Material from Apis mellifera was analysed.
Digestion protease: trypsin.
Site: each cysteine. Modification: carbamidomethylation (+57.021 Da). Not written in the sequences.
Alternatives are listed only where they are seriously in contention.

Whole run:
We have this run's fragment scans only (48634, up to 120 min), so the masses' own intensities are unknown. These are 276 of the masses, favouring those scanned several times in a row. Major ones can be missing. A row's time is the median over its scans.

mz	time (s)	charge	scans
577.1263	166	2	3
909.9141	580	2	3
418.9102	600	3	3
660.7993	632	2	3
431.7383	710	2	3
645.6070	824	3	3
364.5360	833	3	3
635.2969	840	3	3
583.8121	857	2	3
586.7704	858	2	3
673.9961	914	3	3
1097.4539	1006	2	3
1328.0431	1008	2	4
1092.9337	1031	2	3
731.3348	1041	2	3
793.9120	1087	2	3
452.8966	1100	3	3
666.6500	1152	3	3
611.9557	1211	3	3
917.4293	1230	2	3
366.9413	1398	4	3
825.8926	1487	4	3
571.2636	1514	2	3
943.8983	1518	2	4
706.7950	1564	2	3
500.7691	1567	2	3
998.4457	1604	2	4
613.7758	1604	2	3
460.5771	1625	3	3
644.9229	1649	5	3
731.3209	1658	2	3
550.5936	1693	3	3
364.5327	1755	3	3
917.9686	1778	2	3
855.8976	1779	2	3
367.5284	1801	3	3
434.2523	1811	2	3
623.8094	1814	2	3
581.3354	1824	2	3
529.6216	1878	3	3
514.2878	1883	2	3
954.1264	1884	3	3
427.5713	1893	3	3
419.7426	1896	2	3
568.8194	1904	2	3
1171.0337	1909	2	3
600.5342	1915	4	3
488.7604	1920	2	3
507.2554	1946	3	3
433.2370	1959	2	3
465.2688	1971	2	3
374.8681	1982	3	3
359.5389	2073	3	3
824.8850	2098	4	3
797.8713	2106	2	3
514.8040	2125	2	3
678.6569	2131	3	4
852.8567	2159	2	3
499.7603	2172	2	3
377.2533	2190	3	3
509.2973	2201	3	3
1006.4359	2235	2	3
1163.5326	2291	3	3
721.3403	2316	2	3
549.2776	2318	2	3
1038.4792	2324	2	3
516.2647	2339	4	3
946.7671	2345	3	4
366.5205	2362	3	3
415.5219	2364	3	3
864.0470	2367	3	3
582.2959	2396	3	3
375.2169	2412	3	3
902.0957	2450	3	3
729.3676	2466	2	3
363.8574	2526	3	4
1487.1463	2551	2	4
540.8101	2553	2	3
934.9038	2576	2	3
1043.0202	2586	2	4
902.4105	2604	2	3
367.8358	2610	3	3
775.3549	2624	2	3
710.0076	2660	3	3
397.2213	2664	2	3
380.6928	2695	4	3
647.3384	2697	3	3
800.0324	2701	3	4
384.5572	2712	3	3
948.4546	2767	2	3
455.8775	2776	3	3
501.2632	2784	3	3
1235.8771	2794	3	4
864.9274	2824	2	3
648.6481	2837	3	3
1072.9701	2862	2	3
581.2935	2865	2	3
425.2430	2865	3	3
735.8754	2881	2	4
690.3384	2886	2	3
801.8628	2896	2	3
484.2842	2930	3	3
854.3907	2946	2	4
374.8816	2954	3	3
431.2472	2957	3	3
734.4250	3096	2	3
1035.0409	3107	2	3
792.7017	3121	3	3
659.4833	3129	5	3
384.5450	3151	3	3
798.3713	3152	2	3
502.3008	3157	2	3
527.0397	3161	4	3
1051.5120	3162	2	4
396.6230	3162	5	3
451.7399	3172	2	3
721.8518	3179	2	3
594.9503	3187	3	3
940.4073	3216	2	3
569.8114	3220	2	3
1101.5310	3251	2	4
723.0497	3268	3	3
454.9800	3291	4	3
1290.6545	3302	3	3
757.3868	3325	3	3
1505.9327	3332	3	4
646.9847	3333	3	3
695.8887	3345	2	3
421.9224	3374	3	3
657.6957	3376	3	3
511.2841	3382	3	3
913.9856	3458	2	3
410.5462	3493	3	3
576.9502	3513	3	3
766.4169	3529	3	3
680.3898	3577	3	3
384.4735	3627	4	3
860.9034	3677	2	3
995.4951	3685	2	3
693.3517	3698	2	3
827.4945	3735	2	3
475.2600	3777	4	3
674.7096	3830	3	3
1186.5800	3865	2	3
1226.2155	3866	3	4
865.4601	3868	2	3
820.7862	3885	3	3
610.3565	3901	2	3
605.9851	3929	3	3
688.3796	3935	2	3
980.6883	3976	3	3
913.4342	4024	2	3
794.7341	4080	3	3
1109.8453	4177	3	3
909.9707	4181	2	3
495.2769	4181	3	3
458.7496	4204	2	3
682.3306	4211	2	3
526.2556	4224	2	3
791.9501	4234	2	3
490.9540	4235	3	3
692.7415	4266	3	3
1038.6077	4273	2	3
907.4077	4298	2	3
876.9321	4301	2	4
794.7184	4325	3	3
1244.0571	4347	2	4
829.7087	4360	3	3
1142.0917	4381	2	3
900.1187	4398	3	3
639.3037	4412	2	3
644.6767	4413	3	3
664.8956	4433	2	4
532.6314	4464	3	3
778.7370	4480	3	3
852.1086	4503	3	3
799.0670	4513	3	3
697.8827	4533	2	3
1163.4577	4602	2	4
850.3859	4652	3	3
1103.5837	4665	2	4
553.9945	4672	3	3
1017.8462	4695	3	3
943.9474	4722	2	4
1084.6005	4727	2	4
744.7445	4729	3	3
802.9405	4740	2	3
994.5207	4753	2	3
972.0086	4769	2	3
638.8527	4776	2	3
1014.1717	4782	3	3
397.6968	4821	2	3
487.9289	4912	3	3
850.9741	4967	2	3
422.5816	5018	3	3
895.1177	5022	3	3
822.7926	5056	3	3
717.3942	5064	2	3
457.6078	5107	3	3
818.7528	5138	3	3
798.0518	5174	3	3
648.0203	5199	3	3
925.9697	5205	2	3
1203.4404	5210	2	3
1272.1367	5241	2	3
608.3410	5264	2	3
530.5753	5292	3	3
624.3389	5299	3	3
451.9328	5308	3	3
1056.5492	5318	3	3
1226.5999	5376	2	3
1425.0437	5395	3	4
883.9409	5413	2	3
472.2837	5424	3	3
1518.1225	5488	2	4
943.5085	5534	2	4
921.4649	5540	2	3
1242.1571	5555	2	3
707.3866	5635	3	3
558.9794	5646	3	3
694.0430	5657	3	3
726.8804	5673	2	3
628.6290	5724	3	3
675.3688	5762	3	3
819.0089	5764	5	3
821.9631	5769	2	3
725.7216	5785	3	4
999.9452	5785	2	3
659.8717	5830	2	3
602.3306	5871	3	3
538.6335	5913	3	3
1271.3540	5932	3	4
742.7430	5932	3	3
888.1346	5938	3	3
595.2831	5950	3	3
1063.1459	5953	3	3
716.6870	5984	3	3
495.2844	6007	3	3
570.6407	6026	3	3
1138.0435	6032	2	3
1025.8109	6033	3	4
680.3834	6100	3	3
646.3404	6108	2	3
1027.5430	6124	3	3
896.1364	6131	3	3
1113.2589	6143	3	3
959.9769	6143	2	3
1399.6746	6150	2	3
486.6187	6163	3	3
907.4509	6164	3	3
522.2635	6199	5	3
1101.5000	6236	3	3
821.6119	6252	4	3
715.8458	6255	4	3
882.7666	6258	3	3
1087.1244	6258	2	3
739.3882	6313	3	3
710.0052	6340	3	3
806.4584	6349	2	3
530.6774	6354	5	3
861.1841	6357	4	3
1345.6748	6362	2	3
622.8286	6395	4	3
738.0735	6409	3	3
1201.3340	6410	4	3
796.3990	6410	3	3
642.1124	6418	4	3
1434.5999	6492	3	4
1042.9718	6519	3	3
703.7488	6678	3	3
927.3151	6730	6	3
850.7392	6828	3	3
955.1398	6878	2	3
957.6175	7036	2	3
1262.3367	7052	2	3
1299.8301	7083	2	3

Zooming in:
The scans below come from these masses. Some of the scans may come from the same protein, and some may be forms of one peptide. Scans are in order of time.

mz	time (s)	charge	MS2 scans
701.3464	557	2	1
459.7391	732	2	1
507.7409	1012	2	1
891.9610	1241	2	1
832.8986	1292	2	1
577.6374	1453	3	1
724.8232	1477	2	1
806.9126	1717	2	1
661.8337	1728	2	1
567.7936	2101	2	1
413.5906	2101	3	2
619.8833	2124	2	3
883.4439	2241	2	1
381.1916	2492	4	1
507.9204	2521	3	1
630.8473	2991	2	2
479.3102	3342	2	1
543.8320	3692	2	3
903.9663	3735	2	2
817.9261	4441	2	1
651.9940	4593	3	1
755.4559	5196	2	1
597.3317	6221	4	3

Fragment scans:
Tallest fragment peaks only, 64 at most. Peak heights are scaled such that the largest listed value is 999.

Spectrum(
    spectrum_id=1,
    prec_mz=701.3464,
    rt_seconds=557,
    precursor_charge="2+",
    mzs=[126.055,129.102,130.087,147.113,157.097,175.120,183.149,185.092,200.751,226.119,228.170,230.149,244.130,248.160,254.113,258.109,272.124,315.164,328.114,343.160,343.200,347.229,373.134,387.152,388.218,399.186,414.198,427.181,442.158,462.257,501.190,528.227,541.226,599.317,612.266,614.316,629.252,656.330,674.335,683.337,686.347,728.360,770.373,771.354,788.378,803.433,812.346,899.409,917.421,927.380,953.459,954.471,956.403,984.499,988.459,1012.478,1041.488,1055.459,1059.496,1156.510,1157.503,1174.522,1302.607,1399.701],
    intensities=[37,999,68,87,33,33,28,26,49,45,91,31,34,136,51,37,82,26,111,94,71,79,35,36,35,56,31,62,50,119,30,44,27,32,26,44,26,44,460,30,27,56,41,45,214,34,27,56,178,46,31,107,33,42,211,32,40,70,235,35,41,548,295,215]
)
Peptide: VKDAAENPDDVTK
P(correct): 99%
Peak annotations: 129.102 -> y1-H2O | 130.087 -> y1-NH3 | 147.113 -> y1 | 228.170 -> b2 | 230.149 -> y2-H2O | 244.130 -> int. KD | 248.160 -> y2 | 254.113 -> int. AAE-H2O | 258.109 -> int. DAA | 272.124 -> int. AAE | 315.164 -> int. KDA | 328.114 -> int. PDD | 343.200 -> b3 | 347.229 -> y3 | 387.152 -> int. DAAE | 427.181 -> int. PDDV | 442.158 -> int. NPDD | 462.257 -> y4 | 528.227 -> int. PDDVT | 614.316 -> b6 | 656.330 -> y6-H2O | 674.335 -> y6 | 728.360 -> b7 | 770.373 -> y7-H2O | 771.354 -> y7-NH3 | 788.378 -> y7 | 899.409 -> y8-H2O | 917.421 -> y8 | 988.459 -> y9 | 1041.488 -> y10-H2O | 1055.459 -> b10 | 1059.496 -> y10 | 1156.510 -> y11-H2O | 1157.503 -> y11-NH3 | 1174.522 -> y11 | 1302.607 -> y12

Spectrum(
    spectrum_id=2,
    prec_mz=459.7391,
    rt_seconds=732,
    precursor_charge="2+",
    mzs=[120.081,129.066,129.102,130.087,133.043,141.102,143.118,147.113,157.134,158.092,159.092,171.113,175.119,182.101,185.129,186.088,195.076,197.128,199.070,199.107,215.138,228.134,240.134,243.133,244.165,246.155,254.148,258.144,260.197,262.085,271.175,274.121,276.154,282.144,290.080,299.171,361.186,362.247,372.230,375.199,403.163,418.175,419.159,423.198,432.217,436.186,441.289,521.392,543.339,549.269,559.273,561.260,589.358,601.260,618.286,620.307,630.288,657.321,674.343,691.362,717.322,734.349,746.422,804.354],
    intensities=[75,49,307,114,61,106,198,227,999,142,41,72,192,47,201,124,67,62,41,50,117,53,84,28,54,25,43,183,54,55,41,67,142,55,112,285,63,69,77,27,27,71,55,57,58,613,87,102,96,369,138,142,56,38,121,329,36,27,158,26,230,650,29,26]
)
Peptide: ALNALCEK
P(correct): 99%
Peak annotations: 129.102 -> y1-H2O | 130.087 -> y1-NH3 | 133.043 -> imm(C(cam)) | 147.113 -> y1 | 157.134 -> a2 | 158.092 -> int. NA-CO | 185.129 -> b2 | 186.088 -> int. NA | 228.134 -> int. LN | 258.144 -> y2-H2O | 262.085 -> int. CE-CO | 271.175 -> a3 | 274.121 -> int. LC | 276.154 -> y2 | 282.144 -> b3-NH3 | 290.080 -> int. CE | 299.171 -> b3 | 403.163 -> int. LCE | 418.175 -> y3-H2O | 419.159 -> y3-NH3 | 436.186 -> y3 | 549.269 -> y4 | 620.307 -> y5 | 717.322 -> y6-NH3 | 734.349 -> y6

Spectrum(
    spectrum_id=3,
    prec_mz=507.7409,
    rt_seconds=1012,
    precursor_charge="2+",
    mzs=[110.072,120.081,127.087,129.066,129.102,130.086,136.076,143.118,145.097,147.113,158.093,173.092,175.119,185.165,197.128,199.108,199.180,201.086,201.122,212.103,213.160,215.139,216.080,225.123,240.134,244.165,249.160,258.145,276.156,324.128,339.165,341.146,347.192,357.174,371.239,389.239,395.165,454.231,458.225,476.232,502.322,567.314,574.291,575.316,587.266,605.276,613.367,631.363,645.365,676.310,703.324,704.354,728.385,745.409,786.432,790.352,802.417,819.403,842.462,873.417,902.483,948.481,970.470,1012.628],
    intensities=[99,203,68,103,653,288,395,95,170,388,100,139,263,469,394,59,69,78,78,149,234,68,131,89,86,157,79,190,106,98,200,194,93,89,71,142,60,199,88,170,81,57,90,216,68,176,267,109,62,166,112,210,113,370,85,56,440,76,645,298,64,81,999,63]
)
Peptide: (pyro)-QINAEEAEK
P(correct): 99%
Peak annotations: 129.102 -> y1-H2O | 130.086 -> y1-NH3 | 147.113 -> y1 | 197.128 -> a2 | 225.123 -> b2 | 258.145 -> y2-H2O | 276.156 -> y2 | 339.165 -> b3 | 347.192 -> y3 | 458.225 -> y4-H2O | 476.232 -> y4 | 587.266 -> y5-H2O | 605.276 -> y5 | 676.310 -> y6 | 790.352 -> y7
Probable second peptide in the scan: ATPNEILEK (2+, m/z 507.78): 173.092 -> b2 | 389.239 -> y3 | 502.322 -> y4 | 631.363 -> y5 | 745.409 -> y6 | 842.462 -> y7

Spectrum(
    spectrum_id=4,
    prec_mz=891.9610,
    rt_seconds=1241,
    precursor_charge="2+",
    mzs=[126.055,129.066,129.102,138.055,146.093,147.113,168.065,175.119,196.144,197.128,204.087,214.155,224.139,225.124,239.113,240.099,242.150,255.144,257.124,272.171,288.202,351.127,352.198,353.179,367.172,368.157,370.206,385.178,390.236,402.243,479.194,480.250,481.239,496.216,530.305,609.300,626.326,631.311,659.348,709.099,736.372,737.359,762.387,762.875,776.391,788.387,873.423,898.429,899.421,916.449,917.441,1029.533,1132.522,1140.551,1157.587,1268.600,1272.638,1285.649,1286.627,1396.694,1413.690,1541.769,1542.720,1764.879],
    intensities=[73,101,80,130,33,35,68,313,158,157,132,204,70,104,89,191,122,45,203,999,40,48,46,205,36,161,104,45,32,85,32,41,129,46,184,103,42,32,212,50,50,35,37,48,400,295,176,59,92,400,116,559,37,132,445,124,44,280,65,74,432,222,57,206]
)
Peptide: QIQQQQLQEEQNLR
P(correct): 99%
Peak annotations: 175.119 -> y1 | 214.155 -> a2 | 224.139 -> b2-H2O | 225.124 -> b2-NH3 | 242.150 -> b2 | 257.124 -> int. QQ | 288.202 -> y2 | 352.198 -> b3-H2O | 353.179 -> b3-NH3 | 370.206 -> b3 | 402.243 -> y3 | 480.250 -> b4-H2O | 481.239 -> b4-NH3 | 530.305 -> y4 | 609.300 -> b5-NH3 | 626.326 -> b5 | 659.348 -> y5 | 736.372 -> b6-H2O | 737.359 -> b6-NH3 | 762.387 -> y12-H2O 2+ | 762.875 -> y12-NH3 2+ | 788.387 -> y6 | 898.429 -> y7-H2O | 899.421 -> y7-NH3 | 916.449 -> y7 | 1029.533 -> y8 | 1140.551 -> y9-NH3 | 1157.587 -> y9 | 1285.649 -> y10 | 1396.694 -> y11-NH3 | 1413.690 -> y11 | 1541.769 -> y12

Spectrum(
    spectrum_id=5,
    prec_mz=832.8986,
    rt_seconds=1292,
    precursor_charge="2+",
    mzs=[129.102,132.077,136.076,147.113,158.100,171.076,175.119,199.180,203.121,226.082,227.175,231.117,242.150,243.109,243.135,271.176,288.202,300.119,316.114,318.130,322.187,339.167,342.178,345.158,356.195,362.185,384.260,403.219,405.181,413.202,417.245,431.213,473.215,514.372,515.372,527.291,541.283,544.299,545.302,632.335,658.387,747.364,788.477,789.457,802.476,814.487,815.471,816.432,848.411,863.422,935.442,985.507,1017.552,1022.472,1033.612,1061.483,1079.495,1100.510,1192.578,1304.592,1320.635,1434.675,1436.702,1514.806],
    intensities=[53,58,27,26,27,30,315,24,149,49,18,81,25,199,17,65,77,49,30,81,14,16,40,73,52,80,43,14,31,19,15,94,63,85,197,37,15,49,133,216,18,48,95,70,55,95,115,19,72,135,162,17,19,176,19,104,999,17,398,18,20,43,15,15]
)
Peptide: MVNQLGSSTDSQELR
P(correct): 99%
Peak annotations: 175.119 -> y1 | 203.121 -> a2 | 231.117 -> b2 | 242.150 -> int. QL | 243.109 -> int. NQ | 243.135 -> int. EL | 271.176 -> y2-NH3 | 288.202 -> y2 | 342.178 -> int. VNQ | 345.158 -> b3 | 356.195 -> int. NQL | 417.245 -> y3 | 473.215 -> b4 | 527.291 -> y4-H2O | 545.302 -> y4 | 632.335 -> y5 | 747.364 -> y6 | 848.411 -> y7 | 935.442 -> y8 | 1022.472 -> y9 | 1061.483 -> y10-H2O | 1079.495 -> y10 | 1192.578 -> y11 | 1320.635 -> y12 | 1434.675 -> y13

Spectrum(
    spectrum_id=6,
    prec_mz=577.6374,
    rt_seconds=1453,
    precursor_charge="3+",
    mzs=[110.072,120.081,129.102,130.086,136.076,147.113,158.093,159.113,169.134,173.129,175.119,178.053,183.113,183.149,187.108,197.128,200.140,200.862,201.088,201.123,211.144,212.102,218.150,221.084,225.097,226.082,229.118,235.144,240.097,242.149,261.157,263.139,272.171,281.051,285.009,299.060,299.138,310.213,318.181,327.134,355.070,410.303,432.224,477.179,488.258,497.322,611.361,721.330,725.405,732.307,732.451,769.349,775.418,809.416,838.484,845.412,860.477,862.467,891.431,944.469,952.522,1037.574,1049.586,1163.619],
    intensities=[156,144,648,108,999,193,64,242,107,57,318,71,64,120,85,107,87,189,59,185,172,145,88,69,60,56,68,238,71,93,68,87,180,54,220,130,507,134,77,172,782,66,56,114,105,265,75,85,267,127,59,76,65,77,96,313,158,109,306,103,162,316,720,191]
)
Peptide: YYIQNPNINNPKPR
P(correct): 99%
Peak annotations: 136.076 -> imm(Y) | 158.093 -> y1-NH3 | 175.119 -> y1 | 272.171 -> y2 | 299.138 -> a2 | 327.134 -> b2 | 497.322 -> y4 | 611.361 -> y5 | 725.405 -> y6 | 838.484 -> y7 | 952.522 -> y8 | 1049.586 -> y9 | 1163.619 -> y10

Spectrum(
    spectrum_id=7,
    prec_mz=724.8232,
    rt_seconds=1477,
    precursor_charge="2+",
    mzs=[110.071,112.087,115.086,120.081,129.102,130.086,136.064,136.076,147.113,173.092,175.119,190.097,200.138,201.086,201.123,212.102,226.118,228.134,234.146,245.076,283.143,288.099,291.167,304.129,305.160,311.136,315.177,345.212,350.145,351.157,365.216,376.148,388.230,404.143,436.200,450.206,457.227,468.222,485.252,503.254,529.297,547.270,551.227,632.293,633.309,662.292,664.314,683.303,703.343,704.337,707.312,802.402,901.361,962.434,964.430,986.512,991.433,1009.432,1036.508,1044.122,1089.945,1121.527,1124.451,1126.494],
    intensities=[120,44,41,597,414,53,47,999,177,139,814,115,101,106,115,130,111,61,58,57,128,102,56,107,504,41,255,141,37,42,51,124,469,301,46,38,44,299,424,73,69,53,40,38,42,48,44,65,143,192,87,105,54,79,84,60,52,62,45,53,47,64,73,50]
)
Peptide: unidentified

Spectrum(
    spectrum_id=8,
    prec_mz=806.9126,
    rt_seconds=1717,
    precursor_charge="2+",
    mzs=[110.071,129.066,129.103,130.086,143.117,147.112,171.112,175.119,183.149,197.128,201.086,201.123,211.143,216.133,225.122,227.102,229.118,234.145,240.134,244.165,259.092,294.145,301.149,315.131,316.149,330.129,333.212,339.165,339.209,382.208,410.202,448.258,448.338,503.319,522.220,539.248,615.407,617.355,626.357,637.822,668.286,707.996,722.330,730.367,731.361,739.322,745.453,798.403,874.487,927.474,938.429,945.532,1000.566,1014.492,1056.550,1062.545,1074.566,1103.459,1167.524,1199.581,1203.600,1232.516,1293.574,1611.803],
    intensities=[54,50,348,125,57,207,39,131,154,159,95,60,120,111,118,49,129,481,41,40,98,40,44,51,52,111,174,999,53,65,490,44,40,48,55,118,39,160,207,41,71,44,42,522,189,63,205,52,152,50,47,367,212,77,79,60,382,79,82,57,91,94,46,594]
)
Compared with scan 3, the neutral mass is about 598.34 Da heavier. The peaks in common include scan 3's b2, b3 and y1. Moved by the same mass: scan 3's y2 to 874.487 (y8 here), y3 to 945.532 (y9 here), y4 to 1074.566 (y10 here).
Peptide: (pyro)-QINAEEAEKNGLVSK
P(correct): 99%
Peak annotations: 129.103 -> y1-H2O | 130.086 -> y1-NH3 | 143.117 -> int. GL-CO | 147.112 -> y1 | 171.112 -> int. GL | 197.128 -> a2 | 201.086 -> int. AE | 216.133 -> y2-H2O | 225.122 -> b2 | 234.145 -> y2 | 259.092 -> int. EE | 315.131 -> int. NAE | 330.129 -> int. AEE | 333.212 -> y3 | 339.165 -> b3 | 382.208 -> a4 | 410.202 -> b4 | 503.319 -> y5 | 522.220 -> b5-NH3 | 539.248 -> b5 | 617.355 -> y6 | 637.822 -> y12 2+ | 668.286 -> b6 | 739.322 -> b7 | 745.453 -> y7 | 798.403 -> p-NH3 2+ | 874.487 -> y8 | 945.532 -> y9 | 1074.566 -> y10 | 1167.524 -> b11

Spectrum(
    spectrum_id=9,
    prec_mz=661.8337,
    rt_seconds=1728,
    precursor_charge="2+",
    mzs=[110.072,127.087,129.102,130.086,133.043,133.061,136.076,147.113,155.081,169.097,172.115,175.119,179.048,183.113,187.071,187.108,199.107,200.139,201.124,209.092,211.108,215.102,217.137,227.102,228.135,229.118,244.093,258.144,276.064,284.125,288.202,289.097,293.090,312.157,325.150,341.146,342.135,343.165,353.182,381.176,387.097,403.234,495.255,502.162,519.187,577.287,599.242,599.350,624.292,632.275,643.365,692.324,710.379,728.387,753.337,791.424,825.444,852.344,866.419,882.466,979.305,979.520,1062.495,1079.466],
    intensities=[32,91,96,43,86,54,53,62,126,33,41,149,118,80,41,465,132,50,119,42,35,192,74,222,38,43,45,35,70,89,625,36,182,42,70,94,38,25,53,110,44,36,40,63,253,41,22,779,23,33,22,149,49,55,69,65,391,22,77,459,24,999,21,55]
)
Peptide: DVEPGPEPVDLR
P(correct): 99%
Peak annotations: 127.087 -> int. PG-CO | 155.081 -> int. PG | 175.119 -> y1 | 187.108 -> a2 | 199.107 -> int. EP-CO | 201.124 -> int. VE-CO | 209.092 -> int. EP-H2O | 211.108 -> int. VE-H2O | 215.102 -> b2 | 227.102 -> int. EP | 229.118 -> int. VE | 284.125 -> int. EPG | 288.202 -> y2 | 312.157 -> int. PVD | 381.176 -> int. EPGP | 599.350 -> y5 | 710.379 -> y6-H2O | 728.387 -> y6 | 825.444 -> y7 | 882.466 -> y8 | 979.520 -> y9

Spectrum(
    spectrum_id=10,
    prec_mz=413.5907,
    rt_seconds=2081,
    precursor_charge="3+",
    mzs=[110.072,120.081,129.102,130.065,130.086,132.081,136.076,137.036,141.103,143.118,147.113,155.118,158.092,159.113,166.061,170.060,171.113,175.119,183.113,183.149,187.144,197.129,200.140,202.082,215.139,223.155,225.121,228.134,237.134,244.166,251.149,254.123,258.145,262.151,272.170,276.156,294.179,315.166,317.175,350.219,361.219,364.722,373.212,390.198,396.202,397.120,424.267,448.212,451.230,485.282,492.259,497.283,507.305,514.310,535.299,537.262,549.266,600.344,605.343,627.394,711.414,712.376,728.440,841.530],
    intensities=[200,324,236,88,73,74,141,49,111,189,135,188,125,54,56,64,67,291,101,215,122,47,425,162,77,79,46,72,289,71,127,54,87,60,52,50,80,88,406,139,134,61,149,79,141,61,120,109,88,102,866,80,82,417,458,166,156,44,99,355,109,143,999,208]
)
Peptide: NIGLITLNRPK
P(correct): 99%
Peak annotations: 129.102 -> y1-H2O | 130.086 -> y1-NH3 | 147.113 -> y1 | 200.140 -> a2 | 228.134 -> b2 | 244.166 -> y2 | 364.722 -> y6 2+ | 485.282 -> int. TLNR | 497.283 -> y4-NH3 | 514.310 -> y4 | 627.394 -> y5 | 711.414 -> y6-NH3 | 728.440 -> y6 | 841.530 -> y7

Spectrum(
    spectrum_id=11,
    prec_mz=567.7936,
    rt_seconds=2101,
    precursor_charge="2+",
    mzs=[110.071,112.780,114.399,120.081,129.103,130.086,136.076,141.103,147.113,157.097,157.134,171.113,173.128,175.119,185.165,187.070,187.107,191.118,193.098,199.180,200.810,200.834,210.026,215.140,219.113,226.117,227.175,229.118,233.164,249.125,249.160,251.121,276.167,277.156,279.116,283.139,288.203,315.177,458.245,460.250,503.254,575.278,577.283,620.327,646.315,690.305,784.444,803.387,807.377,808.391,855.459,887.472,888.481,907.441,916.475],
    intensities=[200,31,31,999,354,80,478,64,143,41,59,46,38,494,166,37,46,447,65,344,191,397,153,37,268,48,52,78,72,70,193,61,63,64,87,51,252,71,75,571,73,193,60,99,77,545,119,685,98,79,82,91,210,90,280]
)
Peptide: AFIIDDGVER
P(correct): 99%
Peak annotations: 120.081 -> imm(F) | 129.103 -> int. GV-CO | 157.097 -> int. GV | 175.119 -> y1 | 191.118 -> a2 | 199.180 -> int. II-CO | 219.113 -> b2 | 227.175 -> int. II | 229.118 -> int. ID | 460.250 -> y4 | 575.278 -> y5 | 690.305 -> y6 | 803.387 -> y7 | 916.475 -> y8

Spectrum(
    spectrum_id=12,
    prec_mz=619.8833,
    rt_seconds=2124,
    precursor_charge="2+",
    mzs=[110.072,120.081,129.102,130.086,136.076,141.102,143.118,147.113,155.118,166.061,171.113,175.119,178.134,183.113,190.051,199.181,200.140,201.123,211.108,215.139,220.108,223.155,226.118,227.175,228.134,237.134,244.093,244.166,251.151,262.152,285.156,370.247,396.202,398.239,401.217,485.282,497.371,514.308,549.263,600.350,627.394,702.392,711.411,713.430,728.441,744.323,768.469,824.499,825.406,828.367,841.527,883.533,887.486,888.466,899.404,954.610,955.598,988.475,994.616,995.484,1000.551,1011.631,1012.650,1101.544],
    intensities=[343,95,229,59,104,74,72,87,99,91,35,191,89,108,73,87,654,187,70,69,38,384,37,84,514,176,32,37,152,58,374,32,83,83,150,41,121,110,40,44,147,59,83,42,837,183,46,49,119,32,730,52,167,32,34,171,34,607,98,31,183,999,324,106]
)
Same neutral mass as scan 10, in a different charge state. Shared peaks include scan 10's b2, y1, y2, y4, y5, y6 and y7.
Peptide: NIGLITLNRPK
P(correct): 99%
Peak annotations: 129.102 -> y1-H2O | 130.086 -> y1-NH3 | 143.118 -> int. IG-CO | 147.113 -> y1 | 171.113 -> int. IG | 199.181 -> int. LI-CO | 200.140 -> a2 | 211.108 -> b2-NH3 | 215.139 -> int. IT | 227.175 -> int. LI | 228.134 -> b2 | 244.166 -> y2 | 285.156 -> b3 | 370.247 -> a4 | 398.239 -> b4 | 485.282 -> int. TLNR | 514.308 -> y4 | 627.394 -> y5 | 711.411 -> y6-NH3 | 728.441 -> y6 | 824.499 -> y7-NH3 | 841.527 -> y7 | 954.610 -> y8 | 1011.631 -> y9

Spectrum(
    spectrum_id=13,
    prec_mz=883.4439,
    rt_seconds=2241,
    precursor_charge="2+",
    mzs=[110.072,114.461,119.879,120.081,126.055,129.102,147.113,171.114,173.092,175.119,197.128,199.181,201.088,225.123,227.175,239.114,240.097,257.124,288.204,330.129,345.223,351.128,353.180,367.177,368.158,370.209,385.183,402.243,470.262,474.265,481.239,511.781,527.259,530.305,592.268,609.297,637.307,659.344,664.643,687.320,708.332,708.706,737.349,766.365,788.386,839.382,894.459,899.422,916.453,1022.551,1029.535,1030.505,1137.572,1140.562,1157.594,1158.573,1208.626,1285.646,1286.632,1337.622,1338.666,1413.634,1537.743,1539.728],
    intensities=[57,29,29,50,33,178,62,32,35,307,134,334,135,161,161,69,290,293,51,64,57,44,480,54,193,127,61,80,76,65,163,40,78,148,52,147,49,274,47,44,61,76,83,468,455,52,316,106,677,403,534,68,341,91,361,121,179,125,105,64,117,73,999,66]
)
Against scan 4, the neutral mass is about 17.03 Da lighter. The peaks in common include scan 4's y3, y4, y5, y6, y7, y8, y9 and y10. Moved by the same mass: scan 4's b3 to 353.180, b5 to 609.297.
Peptide: (pyro)-QIQQQQLQEEQNLR
P(correct): 99%
Peak annotations: 175.119 -> y1 | 197.128 -> a2 | 225.123 -> b2 | 257.124 -> int. QQ | 288.204 -> y2 | 353.180 -> b3 | 370.209 -> int. IQQ | 385.183 -> int. QQQ | 402.243 -> y3 | 481.239 -> b4 | 530.305 -> y4 | 592.268 -> b5-NH3 | 609.297 -> b5 | 659.344 -> y5 | 737.349 -> b6 | 788.386 -> y6 | 899.422 -> y7-NH3 | 916.453 -> y7 | 1029.535 -> y8 | 1140.562 -> y9-NH3 | 1157.594 -> y9 | 1285.646 -> y10
Probable second peptide in the scan: LIAEEADKKYEEVAR (2+, m/z 882.46): 227.175 -> b2 | 345.223 -> y3 | 474.265 -> y4 | 1208.626 -> y10 | 1537.743 -> y13

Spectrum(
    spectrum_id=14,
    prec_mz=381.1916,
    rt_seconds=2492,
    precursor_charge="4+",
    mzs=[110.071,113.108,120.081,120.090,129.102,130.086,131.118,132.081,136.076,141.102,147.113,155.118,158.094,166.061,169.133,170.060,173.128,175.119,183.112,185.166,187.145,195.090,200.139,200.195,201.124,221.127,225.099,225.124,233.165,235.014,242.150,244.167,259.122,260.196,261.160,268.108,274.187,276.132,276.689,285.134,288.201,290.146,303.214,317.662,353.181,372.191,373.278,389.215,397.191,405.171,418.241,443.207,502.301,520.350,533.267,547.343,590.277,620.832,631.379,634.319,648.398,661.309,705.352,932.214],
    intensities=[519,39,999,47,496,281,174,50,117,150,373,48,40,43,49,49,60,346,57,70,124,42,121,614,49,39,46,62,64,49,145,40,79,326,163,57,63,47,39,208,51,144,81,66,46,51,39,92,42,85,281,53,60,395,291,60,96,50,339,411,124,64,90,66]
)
Peptide: NIFHGTFATDDRK
P(correct): 99%
Peak annotations: 110.071 -> imm(H) | 120.081 -> imm(F) | 129.102 -> y1-H2O | 130.086 -> y1-NH3 | 147.113 -> y1 | 200.139 -> a2 | 303.214 -> y2 | 317.662 -> y5 2+ | 353.181 -> y6 2+ | 418.241 -> y3 | 443.207 -> int. FHGT | 533.267 -> y4 | 634.319 -> y5 | 705.352 -> y6

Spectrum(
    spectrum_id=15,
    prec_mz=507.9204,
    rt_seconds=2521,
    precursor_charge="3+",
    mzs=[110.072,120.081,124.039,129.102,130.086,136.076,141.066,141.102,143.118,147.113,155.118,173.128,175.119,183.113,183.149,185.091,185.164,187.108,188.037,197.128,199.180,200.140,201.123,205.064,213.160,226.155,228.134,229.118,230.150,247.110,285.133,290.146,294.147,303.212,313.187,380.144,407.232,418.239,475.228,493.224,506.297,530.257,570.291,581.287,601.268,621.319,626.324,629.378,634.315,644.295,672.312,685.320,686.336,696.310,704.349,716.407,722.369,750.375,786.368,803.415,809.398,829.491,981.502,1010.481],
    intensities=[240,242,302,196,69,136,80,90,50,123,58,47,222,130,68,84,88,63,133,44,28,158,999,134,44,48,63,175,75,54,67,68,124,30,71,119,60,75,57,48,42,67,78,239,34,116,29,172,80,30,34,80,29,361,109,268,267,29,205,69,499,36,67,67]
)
The same neutral mass as scan 14, at another charge and at about the same time. Shared peaks include scan 14's y1, y2, y3 and y5.
Peptide: NIFHGTFATDDRK
P(correct): 99%
Peak annotations: 110.072 -> imm(H) | 120.081 -> imm(F) | 129.102 -> y1-H2O | 130.086 -> y1-NH3 | 147.113 -> y1 | 200.140 -> a2 | 228.134 -> b2 | 303.212 -> y2 | 418.239 -> y3 | 601.268 -> b11-H2O 2+ | 634.315 -> y5 | 704.349 -> y12 2+ | 1010.481 -> y9

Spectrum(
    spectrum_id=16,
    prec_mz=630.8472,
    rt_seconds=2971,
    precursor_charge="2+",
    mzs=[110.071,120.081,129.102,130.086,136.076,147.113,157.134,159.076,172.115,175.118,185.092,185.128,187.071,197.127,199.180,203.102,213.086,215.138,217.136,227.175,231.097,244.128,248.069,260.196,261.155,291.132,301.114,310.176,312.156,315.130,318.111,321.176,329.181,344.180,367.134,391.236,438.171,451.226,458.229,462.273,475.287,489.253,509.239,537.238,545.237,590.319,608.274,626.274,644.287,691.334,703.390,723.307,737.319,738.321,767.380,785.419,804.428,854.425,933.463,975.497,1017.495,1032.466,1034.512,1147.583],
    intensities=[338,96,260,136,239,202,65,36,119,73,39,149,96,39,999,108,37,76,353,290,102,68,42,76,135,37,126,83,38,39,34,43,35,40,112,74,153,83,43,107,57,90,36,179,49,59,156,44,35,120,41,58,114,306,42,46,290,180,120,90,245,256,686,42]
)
Peptide: LITELNDAMLK
P(correct): 99%
Peak annotations: 129.102 -> y1-H2O | 130.086 -> y1-NH3 | 147.113 -> y1 | 159.076 -> int. DA-CO | 187.071 -> int. DA | 197.127 -> int. IT-H2O | 199.180 -> a2 | 203.102 -> int. TE-CO | 213.086 -> int. TE-H2O | 215.138 -> int. IT | 227.175 -> b2 | 231.097 -> int. TE | 260.196 -> y2 | 301.114 -> int. NDA | 318.111 -> int. DAM | 344.180 -> int. ITE | 391.236 -> y3 | 458.229 -> y8-H2O 2+ | 462.273 -> y4 | 691.334 -> y6 | 804.428 -> y7 | 933.463 -> y8 | 1017.495 -> y9-NH3 | 1034.512 -> y9 | 1147.583 -> y10

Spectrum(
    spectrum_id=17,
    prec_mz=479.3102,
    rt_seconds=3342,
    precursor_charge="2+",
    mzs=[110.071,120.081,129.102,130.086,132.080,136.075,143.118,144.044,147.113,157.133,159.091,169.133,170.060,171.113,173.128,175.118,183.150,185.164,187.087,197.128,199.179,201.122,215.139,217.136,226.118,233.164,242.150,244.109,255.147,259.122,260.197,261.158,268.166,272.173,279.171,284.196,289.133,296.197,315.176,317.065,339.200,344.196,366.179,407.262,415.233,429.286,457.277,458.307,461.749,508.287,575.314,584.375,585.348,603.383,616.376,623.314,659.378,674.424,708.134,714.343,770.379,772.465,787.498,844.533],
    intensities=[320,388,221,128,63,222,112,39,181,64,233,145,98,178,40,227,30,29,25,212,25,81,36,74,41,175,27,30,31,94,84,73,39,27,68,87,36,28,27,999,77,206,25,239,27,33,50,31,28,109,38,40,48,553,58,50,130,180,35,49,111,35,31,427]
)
Peptide: IGLAPVFLK
P(correct): 99%
Peak annotations: 120.081 -> imm(F) | 129.102 -> y1-H2O | 130.086 -> y1-NH3 | 143.118 -> a2 | 147.113 -> y1 | 171.113 -> b2 | 242.150 -> int. GLA | 260.197 -> y2 | 268.166 -> int. APV | 284.196 -> b3 | 339.200 -> int. GLAP | 344.196 -> int. PVF | 407.262 -> y3 | 415.233 -> int. APVF | 457.277 -> int. PVFL | 603.383 -> y5 | 674.424 -> y6 | 787.498 -> y7 | 844.533 -> y8

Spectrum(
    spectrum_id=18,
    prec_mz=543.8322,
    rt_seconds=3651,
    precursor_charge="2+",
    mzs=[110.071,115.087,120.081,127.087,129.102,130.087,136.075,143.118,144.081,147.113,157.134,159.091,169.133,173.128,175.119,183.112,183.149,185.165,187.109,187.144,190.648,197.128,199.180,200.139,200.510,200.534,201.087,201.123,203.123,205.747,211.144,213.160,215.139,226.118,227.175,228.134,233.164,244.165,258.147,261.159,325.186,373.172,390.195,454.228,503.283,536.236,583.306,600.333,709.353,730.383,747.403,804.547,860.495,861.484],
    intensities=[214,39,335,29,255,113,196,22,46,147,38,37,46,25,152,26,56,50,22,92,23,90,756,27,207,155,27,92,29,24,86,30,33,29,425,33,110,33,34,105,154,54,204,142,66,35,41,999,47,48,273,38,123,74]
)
Peptide: LILFPLNEK
P(correct): 99%
Peak annotations: 120.081 -> imm(F) | 129.102 -> y1-H2O | 130.087 -> y1-NH3 | 147.113 -> y1 | 183.149 -> int. PL-CO | 199.180 -> a2 | 200.139 -> int. LN-CO | 211.144 -> int. PL | 227.175 -> b2 | 228.134 -> int. LN | 233.164 -> int. LF-CO | 258.147 -> y2-H2O | 261.159 -> int. LF | 325.186 -> int. PLN | 373.172 -> y3-NH3 | 390.195 -> y3 | 454.228 -> int. PLNE | 503.283 -> y4 | 583.306 -> y5-NH3 | 600.333 -> y5 | 730.383 -> y6-NH3 | 747.403 -> y6 | 860.495 -> y7

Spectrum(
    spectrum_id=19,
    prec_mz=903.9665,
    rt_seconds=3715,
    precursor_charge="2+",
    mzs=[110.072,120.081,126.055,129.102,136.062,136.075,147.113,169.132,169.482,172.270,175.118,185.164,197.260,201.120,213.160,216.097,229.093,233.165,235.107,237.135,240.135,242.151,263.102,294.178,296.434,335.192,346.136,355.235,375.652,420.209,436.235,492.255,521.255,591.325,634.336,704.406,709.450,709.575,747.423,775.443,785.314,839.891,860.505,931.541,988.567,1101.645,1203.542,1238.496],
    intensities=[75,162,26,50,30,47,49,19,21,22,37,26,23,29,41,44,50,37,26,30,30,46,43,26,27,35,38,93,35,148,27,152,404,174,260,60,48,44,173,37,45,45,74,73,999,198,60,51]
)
Peptide: FDTNNNIGAIIITGSEK
P(correct): 99%
Peak annotations: 120.081 -> imm(F) | 129.102 -> y1-H2O | 147.113 -> y1 | 216.097 -> int. TN | 229.093 -> int. NN | 235.107 -> a2 | 242.151 -> int. IGA | 263.102 -> b2 | 346.136 -> b3-H2O | 355.235 -> int. IGAI | 420.209 -> y4 | 521.255 -> y5 | 634.336 -> y6 | 747.423 -> y7 | 860.505 -> y8 | 931.541 -> y9 | 988.567 -> y10 | 1101.645 -> y11

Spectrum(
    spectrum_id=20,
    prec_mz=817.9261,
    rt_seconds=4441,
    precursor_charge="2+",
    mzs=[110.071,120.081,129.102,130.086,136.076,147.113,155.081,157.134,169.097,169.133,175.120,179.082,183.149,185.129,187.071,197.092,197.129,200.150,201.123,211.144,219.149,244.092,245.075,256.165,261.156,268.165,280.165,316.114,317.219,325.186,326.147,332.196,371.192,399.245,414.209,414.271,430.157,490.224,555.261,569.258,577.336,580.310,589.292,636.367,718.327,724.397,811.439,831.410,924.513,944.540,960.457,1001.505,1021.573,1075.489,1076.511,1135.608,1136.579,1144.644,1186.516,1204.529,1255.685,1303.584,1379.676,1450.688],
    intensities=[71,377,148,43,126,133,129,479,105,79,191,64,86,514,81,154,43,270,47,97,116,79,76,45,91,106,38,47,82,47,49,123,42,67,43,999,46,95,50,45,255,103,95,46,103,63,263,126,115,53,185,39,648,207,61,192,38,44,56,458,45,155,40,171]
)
Peptide: ALADENPLSFYPGIK
P(correct): 99%
Peak annotations: 120.081 -> imm(F) | 129.102 -> y1-H2O | 130.086 -> y1-NH3 | 136.076 -> imm(Y) | 147.113 -> y1 | 155.081 -> int. PG | 157.134 -> a2 | 183.149 -> int. PL-CO | 185.129 -> b2 | 187.071 -> int. AD | 201.123 -> int. LS | 211.144 -> int. PL | 244.092 -> int. EN | 245.075 -> int. DE | 256.165 -> b3 | 268.165 -> int. PGI | 316.114 -> int. ADE | 317.219 -> y3 | 325.186 -> int. NPL | 371.192 -> b4 | 414.271 -> y4 | 430.157 -> int. ADEN | 577.336 -> y5 | 724.397 -> y6 | 811.439 -> y7 | 924.513 -> y8 | 1021.573 -> y9 | 1135.608 -> y10 | 1379.676 -> y12
Probable second peptide in the scan: LAFVEDELEVAEDR (2+, m/z 817.90): 175.120 -> y1 | 332.196 -> b3 | 490.224 -> y4 | 589.292 -> y5 | 960.457 -> y8 | 1075.489 -> y9 | 1204.529 -> y10

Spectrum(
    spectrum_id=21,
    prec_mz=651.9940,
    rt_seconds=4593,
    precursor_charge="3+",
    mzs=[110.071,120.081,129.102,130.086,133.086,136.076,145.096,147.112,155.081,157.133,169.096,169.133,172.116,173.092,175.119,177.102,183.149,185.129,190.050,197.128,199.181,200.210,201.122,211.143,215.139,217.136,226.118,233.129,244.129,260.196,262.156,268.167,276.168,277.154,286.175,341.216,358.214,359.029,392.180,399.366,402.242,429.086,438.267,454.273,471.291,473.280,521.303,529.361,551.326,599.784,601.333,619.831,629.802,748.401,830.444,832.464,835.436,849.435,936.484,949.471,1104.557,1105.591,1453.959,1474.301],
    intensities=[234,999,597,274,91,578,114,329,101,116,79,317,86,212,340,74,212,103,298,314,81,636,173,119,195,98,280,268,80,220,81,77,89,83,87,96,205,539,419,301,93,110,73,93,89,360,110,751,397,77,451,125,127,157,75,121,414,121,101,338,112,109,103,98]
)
Peptide: LQDEFTSALNSFQAVQR
P(correct): 90%
Peak annotations: 120.081 -> imm(F) | 175.119 -> y1 | 402.242 -> y3 | 473.280 -> y4 | 601.333 -> y5 | 748.401 -> y6 | 835.436 -> y7 | 949.471 -> y8

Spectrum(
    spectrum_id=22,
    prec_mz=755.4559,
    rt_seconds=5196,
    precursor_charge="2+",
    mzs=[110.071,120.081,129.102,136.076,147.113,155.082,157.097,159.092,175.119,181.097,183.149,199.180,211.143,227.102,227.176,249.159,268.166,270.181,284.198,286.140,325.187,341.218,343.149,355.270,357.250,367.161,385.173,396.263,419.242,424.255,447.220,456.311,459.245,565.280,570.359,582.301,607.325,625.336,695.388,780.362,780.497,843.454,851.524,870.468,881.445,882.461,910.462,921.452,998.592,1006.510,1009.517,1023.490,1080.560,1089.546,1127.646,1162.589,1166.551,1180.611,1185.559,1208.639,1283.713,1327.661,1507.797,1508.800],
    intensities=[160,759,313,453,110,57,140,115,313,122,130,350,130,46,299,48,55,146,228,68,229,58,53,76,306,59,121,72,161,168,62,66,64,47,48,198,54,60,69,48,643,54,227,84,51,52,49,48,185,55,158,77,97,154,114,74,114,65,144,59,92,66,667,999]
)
Peptide: ILGVEFAPLNVPLK
P(correct): 99%
Peak annotations: 120.081 -> imm(F) | 129.102 -> y1-H2O | 147.113 -> y1 | 199.180 -> a2 | 227.176 -> b2 | 270.181 -> int. LGV | 284.198 -> b3 | 286.140 -> int. GVE | 325.187 -> int. PLN | 357.250 -> y3 | 424.255 -> int. PLNV | 447.220 -> int. VEFA | 456.311 -> y4 | 570.359 -> y5 | 780.497 -> y7 | 851.524 -> y8 | 998.592 -> y9 | 1127.646 -> y10

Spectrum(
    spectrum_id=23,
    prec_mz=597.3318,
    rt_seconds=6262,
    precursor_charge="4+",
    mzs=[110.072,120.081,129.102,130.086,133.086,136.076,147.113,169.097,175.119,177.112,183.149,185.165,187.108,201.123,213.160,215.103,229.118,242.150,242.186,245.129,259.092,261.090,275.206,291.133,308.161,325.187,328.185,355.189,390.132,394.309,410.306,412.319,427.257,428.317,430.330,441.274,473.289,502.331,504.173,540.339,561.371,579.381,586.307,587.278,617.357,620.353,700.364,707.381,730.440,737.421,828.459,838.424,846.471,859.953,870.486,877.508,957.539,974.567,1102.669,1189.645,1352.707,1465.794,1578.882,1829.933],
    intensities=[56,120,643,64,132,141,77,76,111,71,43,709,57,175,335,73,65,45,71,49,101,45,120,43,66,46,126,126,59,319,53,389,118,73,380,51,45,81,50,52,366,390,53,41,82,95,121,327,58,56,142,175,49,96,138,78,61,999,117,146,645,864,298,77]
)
Peptide: not identified

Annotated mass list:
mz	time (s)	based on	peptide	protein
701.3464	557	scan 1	VKDAAENPDDVTK	60S ribosomal protein L13 (A0A7M7RBV3)
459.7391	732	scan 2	ALNALCEK	Probable enoyl-CoA hydratase, mitochondrial (A0A7M7G0I9)
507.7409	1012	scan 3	(pyro)-QINAEEAEK	Probable enoyl-CoA hydratase, mitochondrial (A0A7M7G0I9)
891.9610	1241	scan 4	QIQQQQLQEEQNLR	Syntaxin-7 (A0A7M7GXH1)
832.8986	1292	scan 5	MVNQLGSSTDSQELR	Syntaxin-7 (A0A7M7GXH1)
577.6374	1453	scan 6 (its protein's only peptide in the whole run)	YYIQNPNINNPKPR	NADH dehydrogenase [ubiquinone] iron-sulfur protein 4, mitochondrial (A0A7M7G3F2) (rests on one peptide)
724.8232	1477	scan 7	unlabelled	-
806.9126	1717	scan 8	(pyro)-QINAEEAEKNGLVSK	Probable enoyl-CoA hydratase, mitochondrial (A0A7M7G0I9)
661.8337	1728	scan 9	DVEPGPEPVDLR	Neutral ceramidase (A0A7M7GRB8)
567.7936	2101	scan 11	AFIIDDGVER	Neutral ceramidase (A0A7M7GRB8)
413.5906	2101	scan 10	NIGLITLNRPK	Probable enoyl-CoA hydratase, mitochondrial (A0A7M7G0I9)
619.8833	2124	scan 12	NIGLITLNRPK	Probable enoyl-CoA hydratase, mitochondrial (A0A7M7G0I9)
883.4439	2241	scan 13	(pyro)-QIQQQQLQEEQNLR	Syntaxin-7 (A0A7M7GXH1)
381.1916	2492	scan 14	NIFHGTFATDDRK	Probable enoyl-CoA hydratase, mitochondrial (A0A7M7G0I9)
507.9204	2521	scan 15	NIFHGTFATDDRK	Probable enoyl-CoA hydratase, mitochondrial (A0A7M7G0I9)
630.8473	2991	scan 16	LITELNDAMLK	Probable enoyl-CoA hydratase, mitochondrial (A0A7M7G0I9)
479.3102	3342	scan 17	IGLAPVFLK	Acyltransferase (A0A7M7R5S2)
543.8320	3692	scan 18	LILFPLNEK	60S ribosomal protein L13 (A0A7M7RBV3)
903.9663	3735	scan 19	FDTNNNIGAIIITGSEK	Probable enoyl-CoA hydratase, mitochondrial (A0A7M7G0I9)
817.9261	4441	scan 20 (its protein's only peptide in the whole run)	ALADENPLSFYPGIK	Ubiquitin-like protein 4A (A0A7M7R9W6) (rests on one peptide)
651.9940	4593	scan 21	LQDEFTSALNSFQAVQR	Syntaxin-7 (A0A7M7GXH1)
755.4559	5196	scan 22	ILGVEFAPLNVPLK	Acyltransferase (A0A7M7R5S2)
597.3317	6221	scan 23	unlabelled	-

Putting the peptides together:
- Scans 1 and 18: 2 peptides of 60S ribosomal protein L13 (552517, A0A7M7RBV3). These scans cover residues 122-130 and 198-210 of its 219 residues.
- Scans 2, 3, 8, 10, 12, 14, 15, 16 and 19: 7 peptides of Probable enoyl-CoA hydratase, mitochondrial (409150, A0A7M7G0I9). These scans cover residues 52-98, 202-216 and 266-278 of its 295 residues.
- Scans 4, 5, 13 and 21: 3 peptides of Syntaxin-7 (412816, A0A7M7GXH1). These scans cover residues 43-57, 106-122 and 163-176 of its 271 residues.
- Scans 9 and 11: 2 peptides of Neutral ceramidase (LOC409628, A0A7M7GRB8). These scans cover residues 68-77 and 551-562 of its 715 residues.
- Scans 17 and 22: 2 peptides of Acyltransferase (409905, A0A7M7R5S2). These scans cover residues 3-16 and 267-275 of its 348 residues.